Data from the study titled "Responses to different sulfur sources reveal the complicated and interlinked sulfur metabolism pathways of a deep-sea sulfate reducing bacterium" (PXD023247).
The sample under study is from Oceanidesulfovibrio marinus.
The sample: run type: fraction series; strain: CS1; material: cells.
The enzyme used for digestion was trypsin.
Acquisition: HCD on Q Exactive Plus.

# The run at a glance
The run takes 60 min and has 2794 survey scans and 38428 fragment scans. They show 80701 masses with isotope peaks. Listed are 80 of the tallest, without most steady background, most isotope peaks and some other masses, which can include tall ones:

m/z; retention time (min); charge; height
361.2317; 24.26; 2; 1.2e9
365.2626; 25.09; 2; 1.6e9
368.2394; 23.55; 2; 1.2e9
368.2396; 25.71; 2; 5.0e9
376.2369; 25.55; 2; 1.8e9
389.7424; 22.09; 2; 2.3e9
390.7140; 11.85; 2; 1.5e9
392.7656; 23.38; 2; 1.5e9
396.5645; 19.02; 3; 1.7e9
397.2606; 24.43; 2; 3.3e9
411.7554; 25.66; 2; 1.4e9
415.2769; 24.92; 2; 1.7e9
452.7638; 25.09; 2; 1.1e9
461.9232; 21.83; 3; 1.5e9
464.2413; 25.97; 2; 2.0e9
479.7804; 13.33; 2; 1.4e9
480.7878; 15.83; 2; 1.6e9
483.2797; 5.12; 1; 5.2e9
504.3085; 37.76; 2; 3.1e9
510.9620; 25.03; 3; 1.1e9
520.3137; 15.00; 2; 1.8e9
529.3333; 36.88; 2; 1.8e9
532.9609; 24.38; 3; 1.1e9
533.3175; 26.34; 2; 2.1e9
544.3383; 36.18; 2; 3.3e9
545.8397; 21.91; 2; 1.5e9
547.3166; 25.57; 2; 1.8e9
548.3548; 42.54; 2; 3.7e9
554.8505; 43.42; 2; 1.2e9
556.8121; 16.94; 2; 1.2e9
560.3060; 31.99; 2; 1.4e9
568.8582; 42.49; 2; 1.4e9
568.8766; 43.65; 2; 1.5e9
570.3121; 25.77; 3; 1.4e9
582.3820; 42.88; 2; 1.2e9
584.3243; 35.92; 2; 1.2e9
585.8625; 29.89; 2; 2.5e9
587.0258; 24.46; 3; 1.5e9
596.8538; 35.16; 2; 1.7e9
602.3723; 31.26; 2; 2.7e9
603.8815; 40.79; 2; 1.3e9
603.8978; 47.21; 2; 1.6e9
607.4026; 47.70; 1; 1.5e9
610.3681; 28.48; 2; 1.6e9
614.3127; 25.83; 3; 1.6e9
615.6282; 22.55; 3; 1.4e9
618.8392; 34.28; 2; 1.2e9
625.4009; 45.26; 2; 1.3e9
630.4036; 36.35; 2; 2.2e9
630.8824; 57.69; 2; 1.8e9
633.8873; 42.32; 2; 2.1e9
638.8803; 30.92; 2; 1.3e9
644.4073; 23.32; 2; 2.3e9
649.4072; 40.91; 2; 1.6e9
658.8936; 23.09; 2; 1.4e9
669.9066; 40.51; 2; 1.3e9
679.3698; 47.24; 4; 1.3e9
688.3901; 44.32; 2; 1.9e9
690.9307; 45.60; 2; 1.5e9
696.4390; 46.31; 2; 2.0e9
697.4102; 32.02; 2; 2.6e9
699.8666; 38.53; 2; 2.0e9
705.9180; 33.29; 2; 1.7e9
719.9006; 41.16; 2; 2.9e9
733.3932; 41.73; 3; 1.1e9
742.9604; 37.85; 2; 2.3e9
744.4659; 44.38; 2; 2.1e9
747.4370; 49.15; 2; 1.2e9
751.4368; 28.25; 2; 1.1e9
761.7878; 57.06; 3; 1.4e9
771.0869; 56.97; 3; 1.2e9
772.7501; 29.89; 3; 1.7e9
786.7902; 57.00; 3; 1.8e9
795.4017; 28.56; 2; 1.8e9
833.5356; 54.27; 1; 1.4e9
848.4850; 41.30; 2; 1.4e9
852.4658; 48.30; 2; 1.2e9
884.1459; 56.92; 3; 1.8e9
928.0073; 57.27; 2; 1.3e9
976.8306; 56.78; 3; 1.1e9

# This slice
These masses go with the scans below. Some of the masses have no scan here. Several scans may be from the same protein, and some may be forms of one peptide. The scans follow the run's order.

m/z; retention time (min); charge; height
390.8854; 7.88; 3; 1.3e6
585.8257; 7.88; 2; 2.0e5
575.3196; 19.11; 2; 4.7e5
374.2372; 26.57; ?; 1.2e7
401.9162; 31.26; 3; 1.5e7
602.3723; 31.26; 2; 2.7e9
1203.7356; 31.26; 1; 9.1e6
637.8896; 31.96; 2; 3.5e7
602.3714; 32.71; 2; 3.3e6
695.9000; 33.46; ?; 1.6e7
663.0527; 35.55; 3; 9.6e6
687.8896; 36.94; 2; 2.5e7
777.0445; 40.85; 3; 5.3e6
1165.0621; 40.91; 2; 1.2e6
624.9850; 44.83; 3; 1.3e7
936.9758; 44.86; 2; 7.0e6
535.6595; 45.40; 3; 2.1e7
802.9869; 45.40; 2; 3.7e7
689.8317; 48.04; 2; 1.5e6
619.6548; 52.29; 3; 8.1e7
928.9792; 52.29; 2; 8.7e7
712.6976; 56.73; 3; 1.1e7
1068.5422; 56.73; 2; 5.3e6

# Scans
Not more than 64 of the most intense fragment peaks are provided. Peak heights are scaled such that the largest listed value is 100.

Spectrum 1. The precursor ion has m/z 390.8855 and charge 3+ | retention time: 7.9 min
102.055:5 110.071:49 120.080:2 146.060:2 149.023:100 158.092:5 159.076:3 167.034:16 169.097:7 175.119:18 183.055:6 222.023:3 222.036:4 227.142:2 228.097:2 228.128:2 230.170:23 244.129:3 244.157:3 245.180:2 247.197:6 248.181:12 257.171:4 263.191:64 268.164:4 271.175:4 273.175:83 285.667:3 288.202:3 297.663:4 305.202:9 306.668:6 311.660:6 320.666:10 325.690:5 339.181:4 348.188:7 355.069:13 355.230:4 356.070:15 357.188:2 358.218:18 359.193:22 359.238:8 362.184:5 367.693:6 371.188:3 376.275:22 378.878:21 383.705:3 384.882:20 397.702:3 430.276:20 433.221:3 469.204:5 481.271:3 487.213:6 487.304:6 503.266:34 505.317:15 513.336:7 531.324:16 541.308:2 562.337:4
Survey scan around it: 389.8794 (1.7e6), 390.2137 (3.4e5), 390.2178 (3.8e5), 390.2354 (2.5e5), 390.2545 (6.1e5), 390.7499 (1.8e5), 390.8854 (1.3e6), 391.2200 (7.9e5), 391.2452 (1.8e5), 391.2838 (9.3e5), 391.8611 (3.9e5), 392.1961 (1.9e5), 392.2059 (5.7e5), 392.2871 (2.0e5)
Labelled peaks: 175.119 [y1], 288.202 [y2], 359.238 [y3], 430.276 [y4], 531.324 [y5], 503.266 [b3], 320.666 [b4 2+], 371.188 [b5 2+], 158.092 [y1-NH3], 271.175 [y2-NH3], 325.690 [y6-H2O 2+], 311.660 [b4-H2O 2+], 362.184 [b5-H2O 2+], 397.702 [b6-H2O 2+], 433.221 [b7-H2O 2+], 384.882 [p-H2O 3+], 244.129 [internal TAA], 110.071 [Imm-H], 230.170 [tag ion]
Best candidate: [TMT6plex]-TGDHTAAIR - confident
From: Response regulator (DQK91_04695, A0A6P1ZK40)

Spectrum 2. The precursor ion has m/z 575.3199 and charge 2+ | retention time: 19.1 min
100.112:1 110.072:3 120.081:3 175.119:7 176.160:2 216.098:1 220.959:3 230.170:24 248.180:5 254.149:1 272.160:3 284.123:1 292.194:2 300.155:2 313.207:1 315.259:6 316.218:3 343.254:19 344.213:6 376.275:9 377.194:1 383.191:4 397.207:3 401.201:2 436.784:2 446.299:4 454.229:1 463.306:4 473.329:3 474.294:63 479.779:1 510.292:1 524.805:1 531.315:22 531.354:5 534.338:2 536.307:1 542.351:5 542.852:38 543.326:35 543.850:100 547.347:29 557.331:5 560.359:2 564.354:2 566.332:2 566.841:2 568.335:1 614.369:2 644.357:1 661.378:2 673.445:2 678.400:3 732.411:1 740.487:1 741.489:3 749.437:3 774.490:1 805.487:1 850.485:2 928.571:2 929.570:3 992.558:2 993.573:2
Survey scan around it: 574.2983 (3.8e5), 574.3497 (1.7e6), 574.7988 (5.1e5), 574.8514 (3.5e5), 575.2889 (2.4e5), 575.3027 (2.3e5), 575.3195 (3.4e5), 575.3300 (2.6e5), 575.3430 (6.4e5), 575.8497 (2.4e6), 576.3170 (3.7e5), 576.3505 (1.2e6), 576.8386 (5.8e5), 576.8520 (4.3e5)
Labelled peaks: 376.275 [y1], 463.306 [y2], 564.354 [y3], 678.400 [y4], 749.437 [y5], 850.485 [y6], 300.155 [b3], 401.201 [b4], 661.378 [y4-NH3], 732.411 [y5-NH3], 383.191 [b4-H2O], 454.229 [b5-H2O], 272.160 [a3], 230.170 [tag ion]
Best candidate: [Acetyl]-SGLTANTSK[TMT6plex] - fairly confident
From: Response regulator (DQK91_04695, A0A6P1ZK40)

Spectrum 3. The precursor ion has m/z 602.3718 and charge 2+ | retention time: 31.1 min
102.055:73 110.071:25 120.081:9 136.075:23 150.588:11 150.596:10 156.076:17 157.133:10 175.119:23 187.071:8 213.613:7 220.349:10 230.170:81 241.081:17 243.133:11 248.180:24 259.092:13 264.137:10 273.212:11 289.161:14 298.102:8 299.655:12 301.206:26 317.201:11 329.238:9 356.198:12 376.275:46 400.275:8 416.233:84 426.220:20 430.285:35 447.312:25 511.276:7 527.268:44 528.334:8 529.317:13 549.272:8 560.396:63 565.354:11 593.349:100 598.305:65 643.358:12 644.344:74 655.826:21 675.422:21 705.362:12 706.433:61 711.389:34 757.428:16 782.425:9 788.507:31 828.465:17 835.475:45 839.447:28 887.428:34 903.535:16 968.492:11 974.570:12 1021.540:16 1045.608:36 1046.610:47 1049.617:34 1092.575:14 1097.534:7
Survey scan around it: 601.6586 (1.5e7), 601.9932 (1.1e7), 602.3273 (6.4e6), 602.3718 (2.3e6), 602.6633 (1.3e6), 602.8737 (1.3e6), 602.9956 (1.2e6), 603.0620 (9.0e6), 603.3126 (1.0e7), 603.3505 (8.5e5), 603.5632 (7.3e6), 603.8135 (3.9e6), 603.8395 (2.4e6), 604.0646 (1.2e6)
Labelled peaks: 376.275 [y1], 447.312 [y2], 560.396 [y3], 675.422 [y4], 788.507 [y5], 903.535 [y6], 301.206 [b1], 416.233 [b2], 529.317 [b3], 644.344 [b4], 757.428 [b5], 828.465 [b6], 430.285 [y2-NH3], 273.212 [a1], 230.170 [tag ion]
Best candidate: [TMT6plex]-ADIDLAK[TMT6plex] - confident
From: Amino acid ABC transporter substrate-binding protein (DQK91_19230, A0A6P1ZBH2)

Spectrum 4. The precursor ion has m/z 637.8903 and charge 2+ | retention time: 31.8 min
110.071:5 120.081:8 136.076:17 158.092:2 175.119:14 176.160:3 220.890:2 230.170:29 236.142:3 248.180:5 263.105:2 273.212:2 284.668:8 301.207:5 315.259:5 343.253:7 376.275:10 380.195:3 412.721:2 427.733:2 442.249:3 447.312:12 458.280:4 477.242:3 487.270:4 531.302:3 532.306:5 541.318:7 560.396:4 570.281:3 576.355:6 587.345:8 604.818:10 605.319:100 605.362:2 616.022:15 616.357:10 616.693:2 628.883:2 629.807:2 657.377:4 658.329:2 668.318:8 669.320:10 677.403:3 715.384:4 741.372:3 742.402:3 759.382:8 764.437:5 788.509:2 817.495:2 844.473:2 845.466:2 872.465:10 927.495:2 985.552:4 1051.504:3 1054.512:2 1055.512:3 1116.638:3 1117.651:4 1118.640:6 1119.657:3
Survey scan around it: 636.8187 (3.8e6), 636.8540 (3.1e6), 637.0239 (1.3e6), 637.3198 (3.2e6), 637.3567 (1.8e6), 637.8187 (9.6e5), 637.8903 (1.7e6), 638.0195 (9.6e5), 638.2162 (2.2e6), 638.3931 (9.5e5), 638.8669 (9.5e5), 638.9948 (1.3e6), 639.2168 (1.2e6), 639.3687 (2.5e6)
Labelled peaks: 376.275 [y1], 447.312 [y2], 560.396 [y3], 817.495 [y5], 343.253 [b1], 458.280 [b2], 715.384 [b4], 315.259 [a1], 628.883 [p-H2O 2+], 230.170 [tag ion]
Best candidate: [TMT6plex]-LDEQLAK[TMT6plex] - doubtful; or [TMT6plex]-AADIDLAK[TMT6plex] - doubtful
More than one peptide fits the precursor and some of the fragments.
From: Signal peptide peptidase SppA (sppA, A0ABX6NLN3), if the peptide is right

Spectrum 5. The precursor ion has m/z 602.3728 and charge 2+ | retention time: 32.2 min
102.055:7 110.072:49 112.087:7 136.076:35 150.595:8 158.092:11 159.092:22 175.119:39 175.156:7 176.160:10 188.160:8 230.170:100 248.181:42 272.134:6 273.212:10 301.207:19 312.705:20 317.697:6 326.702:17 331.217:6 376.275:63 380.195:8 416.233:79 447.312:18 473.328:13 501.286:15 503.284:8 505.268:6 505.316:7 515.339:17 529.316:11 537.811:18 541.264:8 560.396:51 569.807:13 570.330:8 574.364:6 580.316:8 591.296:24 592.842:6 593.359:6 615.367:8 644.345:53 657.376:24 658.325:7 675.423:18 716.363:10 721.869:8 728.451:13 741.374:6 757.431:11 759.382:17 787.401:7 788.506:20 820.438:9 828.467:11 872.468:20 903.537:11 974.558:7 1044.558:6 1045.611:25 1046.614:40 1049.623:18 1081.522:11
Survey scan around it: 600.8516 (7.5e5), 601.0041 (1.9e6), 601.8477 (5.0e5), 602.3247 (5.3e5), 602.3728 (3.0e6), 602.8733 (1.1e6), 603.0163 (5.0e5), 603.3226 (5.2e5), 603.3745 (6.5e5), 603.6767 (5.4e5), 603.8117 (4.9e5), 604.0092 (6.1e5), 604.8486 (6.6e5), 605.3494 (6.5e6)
Same precursor as scan 3. The peaks in common include that scan's b5, b6, y1, y2, y3, y4, y5 and y6.
Labelled peaks: 376.275 [y1], 447.312 [y2], 560.396 [y3], 675.423 [y4], 788.506 [y5], 903.537 [y6], 301.207 [b1], 416.233 [b2], 529.316 [b3], 644.345 [b4], 757.431 [b5], 828.467 [b6], 273.212 [a1], 230.170 [tag ion]
Best candidate: [TMT6plex]-ADIDLAK[TMT6plex] - confident
From: Amino acid ABC transporter substrate-binding protein (DQK91_19230, A0A6P1ZBH2)

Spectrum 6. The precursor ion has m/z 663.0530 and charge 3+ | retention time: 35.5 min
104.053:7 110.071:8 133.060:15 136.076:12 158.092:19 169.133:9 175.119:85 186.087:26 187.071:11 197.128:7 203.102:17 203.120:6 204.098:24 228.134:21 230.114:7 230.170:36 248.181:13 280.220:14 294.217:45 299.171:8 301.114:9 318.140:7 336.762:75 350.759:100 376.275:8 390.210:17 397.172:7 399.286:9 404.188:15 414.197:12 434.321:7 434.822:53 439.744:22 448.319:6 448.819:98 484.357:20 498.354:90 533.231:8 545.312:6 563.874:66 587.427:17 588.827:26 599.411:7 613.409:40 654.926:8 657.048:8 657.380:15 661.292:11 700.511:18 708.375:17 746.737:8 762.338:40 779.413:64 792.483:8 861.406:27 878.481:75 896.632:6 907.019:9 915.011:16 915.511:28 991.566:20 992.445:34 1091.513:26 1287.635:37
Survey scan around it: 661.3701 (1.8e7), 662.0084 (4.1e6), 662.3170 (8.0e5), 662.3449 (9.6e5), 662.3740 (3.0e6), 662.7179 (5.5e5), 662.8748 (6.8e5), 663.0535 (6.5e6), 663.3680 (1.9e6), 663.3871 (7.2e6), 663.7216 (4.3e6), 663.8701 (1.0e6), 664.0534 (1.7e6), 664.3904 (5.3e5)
Labelled peaks: 175.119 [y1], 404.188 [y3], 533.231 [y4], 661.292 [y5], 762.338 [y6], 861.406 [y7], 992.445 [y8], 1091.513 [y9], 1287.635 [y11], 587.427 [b1], 294.217 [b1 2+], 700.511 [b2], 350.759 [b2 2+], 399.286 [b3 2+], 896.632 [b4], 448.819 [b4 2+], 498.354 [b5 2+], 563.874 [b6 2+], 613.409 [b7 2+], 792.483 [b10 2+], 907.019 [b12 2+], 158.092 [y1-NH3], 654.926 [b8-H2O 2+], 657.048 [p-H2O 3+], 657.380 [p-NH3 3+], 169.133 [internal PV-CO], 197.128 [internal PV], 230.114 [internal TQ], 104.053 [Imm-M], 230.170 [tag ion]
Best candidate: [TMT6plex]-K[TMT6plex]IPVVMVTQENDR - confident
From: Response regulator (DQK91_04695, A0A6P1ZK40)

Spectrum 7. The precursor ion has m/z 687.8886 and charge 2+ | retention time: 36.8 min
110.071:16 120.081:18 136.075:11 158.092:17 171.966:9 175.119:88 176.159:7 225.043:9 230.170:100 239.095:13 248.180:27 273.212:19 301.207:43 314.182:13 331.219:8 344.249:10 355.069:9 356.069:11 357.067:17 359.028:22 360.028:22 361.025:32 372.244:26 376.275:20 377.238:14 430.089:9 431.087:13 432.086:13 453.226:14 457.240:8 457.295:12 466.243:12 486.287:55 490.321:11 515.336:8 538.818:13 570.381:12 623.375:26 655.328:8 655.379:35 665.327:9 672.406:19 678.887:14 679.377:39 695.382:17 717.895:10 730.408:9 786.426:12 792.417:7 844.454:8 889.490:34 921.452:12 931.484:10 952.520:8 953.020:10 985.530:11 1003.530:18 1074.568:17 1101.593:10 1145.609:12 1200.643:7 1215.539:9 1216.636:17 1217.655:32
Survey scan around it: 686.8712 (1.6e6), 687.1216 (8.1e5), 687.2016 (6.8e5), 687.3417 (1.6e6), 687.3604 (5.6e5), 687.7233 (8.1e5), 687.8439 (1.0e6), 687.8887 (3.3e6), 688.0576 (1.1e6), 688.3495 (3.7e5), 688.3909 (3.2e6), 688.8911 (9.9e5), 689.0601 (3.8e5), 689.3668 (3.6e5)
Labelled peaks: 175.119 [y1], 889.490 [y8], 1003.530 [y9], 1074.568 [y10], 301.207 [b1], 372.244 [b2], 486.287 [b3], 730.408 [b5], 844.454 [b6], 931.484 [b7], 1101.593 [b9], 158.092 [y1-NH3], 314.182 [y3-NH3], 273.212 [a1], 344.249 [a2], 678.887 [p-H2O 2+], 679.377 [p-NH3 2+], 120.081 [Imm-F], 230.170 [tag ion]
Best candidate: [TMT6plex]-AANPFNSLGVR - confident
From: Response regulator (DQK91_04695, A0A6P1ZK40)

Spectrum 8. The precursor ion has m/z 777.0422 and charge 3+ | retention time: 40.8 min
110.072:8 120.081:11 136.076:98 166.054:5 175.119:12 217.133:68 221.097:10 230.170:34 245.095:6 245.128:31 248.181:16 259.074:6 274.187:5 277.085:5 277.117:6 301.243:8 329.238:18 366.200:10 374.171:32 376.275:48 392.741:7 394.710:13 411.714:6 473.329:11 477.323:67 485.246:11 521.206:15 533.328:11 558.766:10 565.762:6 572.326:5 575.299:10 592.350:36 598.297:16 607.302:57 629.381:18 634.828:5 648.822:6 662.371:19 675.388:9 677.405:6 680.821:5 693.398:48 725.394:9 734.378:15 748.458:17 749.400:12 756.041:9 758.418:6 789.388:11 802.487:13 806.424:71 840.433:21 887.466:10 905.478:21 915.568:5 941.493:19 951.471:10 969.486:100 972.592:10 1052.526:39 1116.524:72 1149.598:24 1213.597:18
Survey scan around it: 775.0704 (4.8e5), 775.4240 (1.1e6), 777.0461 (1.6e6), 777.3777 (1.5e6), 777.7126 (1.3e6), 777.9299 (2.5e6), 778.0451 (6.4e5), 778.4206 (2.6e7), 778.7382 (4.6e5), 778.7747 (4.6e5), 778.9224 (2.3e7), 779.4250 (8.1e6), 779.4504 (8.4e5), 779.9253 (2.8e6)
Labelled peaks: 376.275 [y1], 477.323 [y2], 592.350 [y3], 693.398 [y4], 840.433 [y5], 485.246 [y6 2+], 607.302 [y8 2+], 680.821 [y9 2+], 329.238 [b1], 533.328 [b3], 662.371 [b4], 749.400 [b5], 806.424 [b6], 969.486 [b7], 1116.524 [b8], 675.388 [y4-H2O], 411.714 [y5-H2O 2+], 905.478 [y6-CH4SO], 1149.598 [y8-CH4SO], 575.299 [y8-CH4SO 2+], 598.297 [y8-H2O 2+], 648.822 [y9-CH4SO 2+], 951.471 [b7-H2O], 1052.526 [b8-CH4SO], 301.243 [a1], 941.493 [a7], 217.133 [internal PF-CO], 245.095 [internal M[Oxidation]P], 245.128 [internal PF], 259.074 [internal EM[Oxidation]-H2O], 277.085 [internal EM[Oxidation]], 277.117 [internal FE], 374.171 [internal PFE], 521.206 [internal M[Oxidation]PFE], 120.081 [Imm-F], 136.076 [Imm-Y], 230.170 [tag ion]
Best candidate: [TMT6plex]-VGFESGYM[Oxidation]PFEM[Oxidation]TDTK[TMT6plex] - confident
From: Amino acid ABC transporter substrate-binding protein (DQK91_19230, A0A6P1ZBH2)

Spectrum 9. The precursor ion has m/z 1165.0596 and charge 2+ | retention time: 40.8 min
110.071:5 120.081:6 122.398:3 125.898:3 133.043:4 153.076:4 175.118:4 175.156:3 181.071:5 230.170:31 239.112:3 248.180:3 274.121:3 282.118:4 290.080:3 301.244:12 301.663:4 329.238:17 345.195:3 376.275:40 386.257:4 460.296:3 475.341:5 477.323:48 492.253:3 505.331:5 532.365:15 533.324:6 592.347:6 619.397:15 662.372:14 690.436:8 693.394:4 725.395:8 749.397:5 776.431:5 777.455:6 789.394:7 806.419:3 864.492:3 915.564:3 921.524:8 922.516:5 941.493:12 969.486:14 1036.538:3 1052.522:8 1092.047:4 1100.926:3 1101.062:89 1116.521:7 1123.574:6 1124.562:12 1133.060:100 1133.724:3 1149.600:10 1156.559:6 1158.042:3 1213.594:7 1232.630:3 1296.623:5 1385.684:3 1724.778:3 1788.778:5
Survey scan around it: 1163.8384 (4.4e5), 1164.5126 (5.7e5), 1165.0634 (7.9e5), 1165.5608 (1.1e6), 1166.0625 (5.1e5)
The same neutral mass as scan 8, at another charge and at about the same time. Shared peaks include that scan's b5, b6, b7, b8, y1, y2, y3 and y4.
Labelled peaks: 376.275 [y1], 477.323 [y2], 592.347 [y3], 693.394 [y4], 329.238 [b1], 386.257 [b2], 533.324 [b3], 662.372 [b4], 749.397 [b5], 806.419 [b6], 969.486 [b7], 1116.521 [b8], 1213.594 [b9], 460.296 [y2-NH3], 776.431 [y5-CH4SO], 1149.600 [y8-CH4SO], 1296.623 [y9-CH4SO], 1052.522 [b8-CH4SO], 301.244 [a1], 505.331 [a3], 941.493 [a7], 1133.060 [p-CH4SO 2+], 1156.559 [p-NH3 2+], 120.081 [Imm-F], 230.170 [tag ion]
Best candidate: [TMT6plex]-VGFESGYM[Oxidation]PFEM[Oxidation]TDTK[TMT6plex] - confident
From: Amino acid ABC transporter substrate-binding protein (DQK91_19230, A0A6P1ZBH2)

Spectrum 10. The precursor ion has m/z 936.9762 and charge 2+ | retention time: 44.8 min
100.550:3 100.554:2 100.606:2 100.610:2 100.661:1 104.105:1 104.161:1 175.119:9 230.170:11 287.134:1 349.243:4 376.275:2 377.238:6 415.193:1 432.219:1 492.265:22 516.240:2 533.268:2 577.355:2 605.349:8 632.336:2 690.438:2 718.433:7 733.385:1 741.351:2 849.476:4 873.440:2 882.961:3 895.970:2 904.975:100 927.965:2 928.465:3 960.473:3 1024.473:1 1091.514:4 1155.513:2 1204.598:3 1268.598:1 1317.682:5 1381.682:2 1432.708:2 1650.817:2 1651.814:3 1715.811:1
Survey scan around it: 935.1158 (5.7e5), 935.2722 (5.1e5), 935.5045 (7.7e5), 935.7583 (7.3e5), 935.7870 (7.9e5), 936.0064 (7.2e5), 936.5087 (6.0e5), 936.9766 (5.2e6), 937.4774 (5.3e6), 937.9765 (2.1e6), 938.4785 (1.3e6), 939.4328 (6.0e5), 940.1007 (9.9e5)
Labelled peaks: 175.119 [y1], 432.219 [y3], 533.268 [y4], 632.336 [y5], 733.385 [y6], 1024.473 [y9], 1155.513 [y10], 1268.598 [y11], 1381.682 [y12], 377.238 [b1], 492.265 [b2], 605.349 [b3], 718.433 [b4], 849.476 [b5], 287.134 [y2-NH3], 415.193 [y3-NH3], 516.240 [y4-NH3], 873.440 [y8-CH4SO], 960.473 [y9-CH4SO], 1091.514 [y10-CH4SO], 1204.598 [y11-CH4SO], 1317.682 [y12-CH4SO], 1432.708 [y13-CH4SO], 349.243 [a1], 577.355 [a3], 690.438 [a4], 904.975 [p-CH4SO 2+], 927.965 [p-H2O 2+], 928.465 [p-NH3 2+], 230.170 [tag ion]
Best candidate: [TMT6plex]-FDIIMSGM[Oxidation]TVTQER - confident
From: Amino acid ABC transporter substrate-binding protein (DQK91_19230, A0A6P1ZBH2)

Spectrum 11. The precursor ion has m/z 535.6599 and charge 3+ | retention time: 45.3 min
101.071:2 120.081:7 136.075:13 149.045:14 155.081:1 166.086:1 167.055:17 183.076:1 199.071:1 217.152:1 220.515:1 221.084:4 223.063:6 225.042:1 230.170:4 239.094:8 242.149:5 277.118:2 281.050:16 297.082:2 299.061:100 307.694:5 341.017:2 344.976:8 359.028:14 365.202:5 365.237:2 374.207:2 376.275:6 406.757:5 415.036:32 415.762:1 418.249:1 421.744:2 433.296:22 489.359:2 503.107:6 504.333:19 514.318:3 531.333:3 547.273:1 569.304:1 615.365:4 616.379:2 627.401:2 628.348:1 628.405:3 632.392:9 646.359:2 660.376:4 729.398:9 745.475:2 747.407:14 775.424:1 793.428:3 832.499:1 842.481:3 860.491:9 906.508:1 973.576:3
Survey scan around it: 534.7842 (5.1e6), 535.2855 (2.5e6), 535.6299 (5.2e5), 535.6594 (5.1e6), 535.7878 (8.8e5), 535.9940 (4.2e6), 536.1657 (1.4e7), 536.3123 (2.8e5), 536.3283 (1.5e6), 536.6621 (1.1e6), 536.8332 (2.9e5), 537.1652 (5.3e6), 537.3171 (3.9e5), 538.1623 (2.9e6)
Labelled peaks: 376.275 [y1], 433.296 [y2], 217.152 [y2 2+], 504.333 [y3], 632.392 [y4], 745.475 [y5], 418.249 [b2], 531.333 [b3], 660.376 [b4], 747.407 [b5], 860.491 [b6], 973.576 [b7], 615.365 [y4-NH3], 729.398 [b5-H2O], 842.481 [b6-H2O], 832.499 [a6], 101.071 [Imm-Q], 230.170 [tag ion]
Best candidate: [TMT6plex]-STIESILQAGK[TMT6plex] - confident
From: Amino acid ABC transporter substrate-binding protein (DQK91_19230, A0A6P1ZBH2)

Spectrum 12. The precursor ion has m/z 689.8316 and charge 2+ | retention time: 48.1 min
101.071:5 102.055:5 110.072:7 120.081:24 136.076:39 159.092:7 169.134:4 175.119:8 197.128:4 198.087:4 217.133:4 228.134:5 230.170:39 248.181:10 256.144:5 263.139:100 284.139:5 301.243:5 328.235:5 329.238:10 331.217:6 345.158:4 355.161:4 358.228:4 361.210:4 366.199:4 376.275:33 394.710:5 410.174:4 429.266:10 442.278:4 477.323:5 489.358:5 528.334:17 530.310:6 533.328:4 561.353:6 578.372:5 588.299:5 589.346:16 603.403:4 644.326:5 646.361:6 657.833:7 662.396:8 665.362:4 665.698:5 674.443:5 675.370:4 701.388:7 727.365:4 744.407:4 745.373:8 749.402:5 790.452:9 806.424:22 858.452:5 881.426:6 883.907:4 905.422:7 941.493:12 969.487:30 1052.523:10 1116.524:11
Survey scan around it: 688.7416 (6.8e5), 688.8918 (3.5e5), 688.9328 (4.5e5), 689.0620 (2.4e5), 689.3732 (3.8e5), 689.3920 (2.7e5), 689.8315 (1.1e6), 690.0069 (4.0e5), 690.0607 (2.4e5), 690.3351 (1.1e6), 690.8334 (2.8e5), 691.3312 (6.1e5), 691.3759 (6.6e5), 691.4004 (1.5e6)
Compared with scan 9, the neutral mass is about 950.46 Da lighter. The peaks in common include that scan's b1, b3, b5, b6, b7 and b8.
Labelled peaks: 263.139 [y2], 410.174 [y3], 329.238 [b1], 533.328 [b3], 749.402 [b5], 806.424 [b6], 969.487 [b7], 1116.524 [b8], 1052.523 [b8-CH4SO], 301.243 [a1], 941.493 [a7], 657.833 [p-CH4SO 2+], 102.055 [Imm-E], 120.081 [Imm-F], 136.076 [Imm-Y], 230.170 [tag ion]
Best candidate: [TMT6plex]-VGFESGYM[Oxidation]PF - confident
From: Amino acid ABC transporter substrate-binding protein (DQK91_19230, A0A6P1ZBH2)

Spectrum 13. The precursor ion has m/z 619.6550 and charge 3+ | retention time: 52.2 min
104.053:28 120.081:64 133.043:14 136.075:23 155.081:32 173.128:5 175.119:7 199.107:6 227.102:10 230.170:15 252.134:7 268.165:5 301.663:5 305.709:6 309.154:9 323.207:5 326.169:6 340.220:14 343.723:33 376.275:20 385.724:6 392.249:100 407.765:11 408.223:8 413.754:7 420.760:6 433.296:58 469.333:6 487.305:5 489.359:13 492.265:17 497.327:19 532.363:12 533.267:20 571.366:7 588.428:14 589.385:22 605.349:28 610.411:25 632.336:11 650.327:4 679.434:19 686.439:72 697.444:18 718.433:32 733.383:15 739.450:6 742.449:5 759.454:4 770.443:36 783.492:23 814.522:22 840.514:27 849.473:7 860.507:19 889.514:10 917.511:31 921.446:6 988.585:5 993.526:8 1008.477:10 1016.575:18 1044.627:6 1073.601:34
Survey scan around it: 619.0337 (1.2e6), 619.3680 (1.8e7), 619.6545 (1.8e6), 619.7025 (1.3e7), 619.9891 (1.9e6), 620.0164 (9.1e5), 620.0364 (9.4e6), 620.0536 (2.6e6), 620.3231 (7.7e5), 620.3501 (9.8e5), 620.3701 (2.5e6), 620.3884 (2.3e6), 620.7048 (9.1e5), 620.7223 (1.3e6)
Against scan 10, this peptide measures about 15.99 Da lighter. The peaks in common include that scan's b2, b3, b4, b5, y1, y4, y5 and y6. Moved by the same mass: scan 10's y9 to 1008.477.
Labelled peaks: 175.119 [y1], 533.267 [y4], 632.336 [y5], 733.383 [y6], 921.446 [y8], 1008.477 [y9], 492.265 [b2], 605.349 [b3], 718.433 [b4], 849.473 [b5], 993.526 [b7], 104.053 [Imm-M], 120.081 [Imm-F], 230.170 [tag ion]
Best candidate: [TMT6plex]-FDIIMSGMTVTQER - confident
From: Amino acid ABC transporter substrate-binding protein (DQK91_19230, A0A6P1ZBH2)
Probably mixed in: [TMT6plex]-VGTPLYIAPEVIK[TMT6plex] (3+), giving 376.275 [y1], 487.305 [b3], 489.359 [y2], 588.428 [y3], 697.444 [b5], 814.522 [y5], 860.507 [b6], 1044.627 [b8]

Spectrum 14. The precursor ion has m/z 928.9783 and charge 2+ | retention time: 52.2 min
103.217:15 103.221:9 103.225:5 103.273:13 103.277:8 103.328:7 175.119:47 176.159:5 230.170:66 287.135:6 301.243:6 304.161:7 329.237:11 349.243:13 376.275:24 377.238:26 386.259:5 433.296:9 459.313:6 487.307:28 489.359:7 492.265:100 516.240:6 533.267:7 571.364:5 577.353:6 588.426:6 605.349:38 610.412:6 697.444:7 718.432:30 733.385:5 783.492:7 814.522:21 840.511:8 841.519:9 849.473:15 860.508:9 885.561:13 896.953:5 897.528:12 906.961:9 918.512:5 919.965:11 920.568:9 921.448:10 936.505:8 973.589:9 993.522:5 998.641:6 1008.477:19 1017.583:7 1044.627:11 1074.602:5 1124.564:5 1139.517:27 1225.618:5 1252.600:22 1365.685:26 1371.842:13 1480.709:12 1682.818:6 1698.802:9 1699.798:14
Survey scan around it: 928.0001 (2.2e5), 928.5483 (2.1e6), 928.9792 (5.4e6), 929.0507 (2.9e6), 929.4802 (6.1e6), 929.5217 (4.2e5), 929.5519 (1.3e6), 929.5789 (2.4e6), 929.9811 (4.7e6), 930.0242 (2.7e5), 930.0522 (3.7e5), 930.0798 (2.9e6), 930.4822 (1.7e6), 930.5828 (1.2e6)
Same neutral mass as scan 13, in a different charge state and at about the same time. Recurring here: scan 13's b4, b5, b7, y1, y4, y6, y8 and y9.
Labelled peaks: 175.119 [y1], 304.161 [y2], 533.267 [y4], 733.385 [y6], 921.448 [y8], 1008.477 [y9], 1139.517 [y10], 1252.600 [y11], 1365.685 [y12], 1480.709 [y13], 377.238 [b1], 492.265 [b2], 605.349 [b3], 718.432 [b4], 849.473 [b5], 936.505 [b6], 993.522 [b7], 1124.564 [b8], 1225.618 [b9], 1682.818 [b13], 287.135 [y2-NH3], 516.240 [y4-NH3], 349.243 [a1], 577.353 [a3], 919.965 [p-H2O 2+], 230.170 [tag ion]
Best candidate: [TMT6plex]-FDIIMSGMTVTQER - confident
From: Amino acid ABC transporter substrate-binding protein (DQK91_19230, A0A6P1ZBH2)
Probably mixed in: [TMT6plex]-VGTPLYIAPEVIK[TMT6plex] (2+), giving 376.275 [y1], 386.259 [b2], 487.307 [b3], 489.359 [y2], 588.426 [y3], 697.444 [b5], 814.522 [y5], 860.508 [b6], 885.561 [y6], 973.589 [b7], 998.641 [y7], 1044.627 [b8], 1371.842 [y10]

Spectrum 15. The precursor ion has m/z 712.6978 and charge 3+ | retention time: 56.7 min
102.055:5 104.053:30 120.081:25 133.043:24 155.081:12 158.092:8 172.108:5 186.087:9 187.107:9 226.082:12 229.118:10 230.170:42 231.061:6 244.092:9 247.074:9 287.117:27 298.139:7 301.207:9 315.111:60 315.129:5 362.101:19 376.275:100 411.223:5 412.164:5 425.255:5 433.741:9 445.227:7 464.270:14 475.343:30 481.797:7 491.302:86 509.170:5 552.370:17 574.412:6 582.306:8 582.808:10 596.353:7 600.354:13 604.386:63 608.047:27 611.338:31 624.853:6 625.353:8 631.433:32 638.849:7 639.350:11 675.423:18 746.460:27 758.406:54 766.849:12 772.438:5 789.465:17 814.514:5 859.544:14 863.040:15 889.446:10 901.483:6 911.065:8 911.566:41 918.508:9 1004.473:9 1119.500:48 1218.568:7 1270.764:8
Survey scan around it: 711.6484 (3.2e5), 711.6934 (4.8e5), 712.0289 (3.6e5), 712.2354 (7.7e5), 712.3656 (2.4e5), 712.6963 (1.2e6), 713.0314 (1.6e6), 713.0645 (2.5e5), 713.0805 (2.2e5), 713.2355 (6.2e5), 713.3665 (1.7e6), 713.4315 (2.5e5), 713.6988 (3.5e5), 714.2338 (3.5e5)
Labelled peaks: 376.275 [y1], 491.302 [y2], 604.386 [y3], 675.423 [y4], 789.465 [y5], 918.508 [y6], 301.207 [b1], 464.270 [b2], 611.338 [b3], 758.406 [b4], 889.446 [b5], 1004.473 [b6], 1119.500 [b7], 1218.568 [b8], 772.438 [y5-NH3], 901.483 [y6-NH3], 158.092 [internal NA-CO], 186.087 [internal NA], 226.082 [internal EN-H2O], 229.118 [internal VE], 231.061 [internal DD], 244.092 [internal EN], 247.074 [internal MD], 315.129 [internal ENA], 362.101 [internal MDD], 509.170 [internal FMDD], 102.055 [Imm-E], 104.053 [Imm-M], 120.081 [Imm-F], 230.170 [tag ion]
Best candidate: [TMT6plex]-AYFFMDDVENALDK[TMT6plex] - confident
From: Response regulator (DQK91_04695, A0A6P1ZK40)

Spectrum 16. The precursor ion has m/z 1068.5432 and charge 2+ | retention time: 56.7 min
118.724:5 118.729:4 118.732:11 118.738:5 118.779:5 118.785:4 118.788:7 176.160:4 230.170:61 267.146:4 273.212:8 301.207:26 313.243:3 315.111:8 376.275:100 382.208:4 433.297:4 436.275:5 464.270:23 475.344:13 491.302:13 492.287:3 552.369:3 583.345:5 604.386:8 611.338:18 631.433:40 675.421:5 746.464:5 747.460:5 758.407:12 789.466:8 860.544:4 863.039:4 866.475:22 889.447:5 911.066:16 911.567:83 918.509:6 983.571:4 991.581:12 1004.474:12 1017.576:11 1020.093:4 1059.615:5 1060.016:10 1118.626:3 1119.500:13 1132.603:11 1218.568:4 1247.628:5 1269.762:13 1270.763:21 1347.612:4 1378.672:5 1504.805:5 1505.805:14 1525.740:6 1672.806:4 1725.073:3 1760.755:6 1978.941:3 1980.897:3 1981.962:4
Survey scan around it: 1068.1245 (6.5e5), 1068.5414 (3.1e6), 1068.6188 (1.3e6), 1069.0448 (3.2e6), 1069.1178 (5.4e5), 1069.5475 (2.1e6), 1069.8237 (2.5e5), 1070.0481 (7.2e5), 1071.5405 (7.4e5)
Same neutral mass as scan 15, in a different charge state and at about the same time. The peaks in common include that scan's b7, b8, y1, y2, y3, y4, y5 and y6.
Labelled peaks: 376.275 [y1], 491.302 [y2], 604.386 [y3], 675.421 [y4], 789.466 [y5], 918.509 [y6], 1017.576 [y7], 1132.603 [y8], 1247.628 [y9], 1378.672 [y10], 1525.740 [y11], 1672.806 [y12], 301.207 [b1], 464.270 [b2], 611.338 [b3], 758.407 [b4], 889.447 [b5], 1004.474 [b6], 1119.500 [b7], 1218.568 [b8], 1347.612 [b9], 273.212 [a1], 436.275 [a2], 583.345 [a3], 1060.016 [p-NH3 2+], 230.170 [tag ion]
Best candidate: [TMT6plex]-AYFFMDDVENALDK[TMT6plex] - confident
From: Response regulator (DQK91_04695, A0A6P1ZK40)

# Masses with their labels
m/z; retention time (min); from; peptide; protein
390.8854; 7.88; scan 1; [TMT6plex]-TGDHTAAIR; Response regulator (A0A6P1ZK40)
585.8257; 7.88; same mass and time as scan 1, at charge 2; [TMT6plex]-TGDHTAAIR; Response regulator (A0A6P1ZK40)
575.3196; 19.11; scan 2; [Acetyl]-SGLTANTSK[TMT6plex]; Response regulator (A0A6P1ZK40)
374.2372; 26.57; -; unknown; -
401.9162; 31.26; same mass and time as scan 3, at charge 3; [TMT6plex]-ADIDLAK[TMT6plex]; Amino acid ABC transporter substrate-binding protein (A0A6P1ZBH2)
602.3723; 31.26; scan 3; [TMT6plex]-ADIDLAK[TMT6plex]; Amino acid ABC transporter substrate-binding protein (A0A6P1ZBH2)
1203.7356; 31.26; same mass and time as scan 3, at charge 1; [TMT6plex]-ADIDLAK[TMT6plex]; Amino acid ABC transporter substrate-binding protein (A0A6P1ZBH2)
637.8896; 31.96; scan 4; [TMT6plex]-LDEQLAK[TMT6plex] (only a guess); sppA, if the peptide is right
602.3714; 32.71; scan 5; [TMT6plex]-ADIDLAK[TMT6plex]; Amino acid ABC transporter substrate-binding protein (A0A6P1ZBH2)
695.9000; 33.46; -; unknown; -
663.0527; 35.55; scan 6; [TMT6plex]-K[TMT6plex]IPVVMVTQENDR; Response regulator (A0A6P1ZK40)
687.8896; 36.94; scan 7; [TMT6plex]-AANPFNSLGVR; Response regulator (A0A6P1ZK40)
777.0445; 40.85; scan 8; [TMT6plex]-VGFESGYM[Oxidation]PFEM[Oxidation]TDTK[TMT6plex]; Amino acid ABC transporter substrate-binding protein (A0A6P1ZBH2)
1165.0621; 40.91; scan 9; [TMT6plex]-VGFESGYM[Oxidation]PFEM[Oxidation]TDTK[TMT6plex]; Amino acid ABC transporter substrate-binding protein (A0A6P1ZBH2)
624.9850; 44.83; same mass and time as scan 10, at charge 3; [TMT6plex]-FDIIMSGM[Oxidation]TVTQER; Amino acid ABC transporter substrate-binding protein (A0A6P1ZBH2)
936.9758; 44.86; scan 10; [TMT6plex]-FDIIMSGM[Oxidation]TVTQER; Amino acid ABC transporter substrate-binding protein (A0A6P1ZBH2)
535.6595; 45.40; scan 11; [TMT6plex]-STIESILQAGK[TMT6plex]; Amino acid ABC transporter substrate-binding protein (A0A6P1ZBH2)
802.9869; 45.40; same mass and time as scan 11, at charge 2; [TMT6plex]-STIESILQAGK[TMT6plex]; Amino acid ABC transporter substrate-binding protein (A0A6P1ZBH2)
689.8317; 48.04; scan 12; [TMT6plex]-VGFESGYM[Oxidation]PF; Amino acid ABC transporter substrate-binding protein (A0A6P1ZBH2)
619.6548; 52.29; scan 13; [TMT6plex]-FDIIMSGMTVTQER; Amino acid ABC transporter substrate-binding protein (A0A6P1ZBH2)
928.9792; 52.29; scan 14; [TMT6plex]-FDIIMSGMTVTQER; Amino acid ABC transporter substrate-binding protein (A0A6P1ZBH2)
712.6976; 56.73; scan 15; [TMT6plex]-AYFFMDDVENALDK[TMT6plex]; Response regulator (A0A6P1ZK40)
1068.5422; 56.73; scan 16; [TMT6plex]-AYFFMDDVENALDK[TMT6plex]; Response regulator (A0A6P1ZK40)

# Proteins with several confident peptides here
- Scans 1, 2, 6, 7, 15 and 16: 5 peptides of Response regulator (DQK91_04695, A0A6P1ZK40). These scans cover residues 2-10, 92-104, 265-275, 279-287 and 309-322 of its 375 residues.
- Scans 3, 5, 8, 9, 10, 11, 12, 13 and 14: 5 peptides of Amino acid ABC transporter substrate-binding protein (DQK91_19230, A0A6P1ZBH2). These scans cover residues 21-27, 29-39, 42-57 and 98-111 of its 272 residues.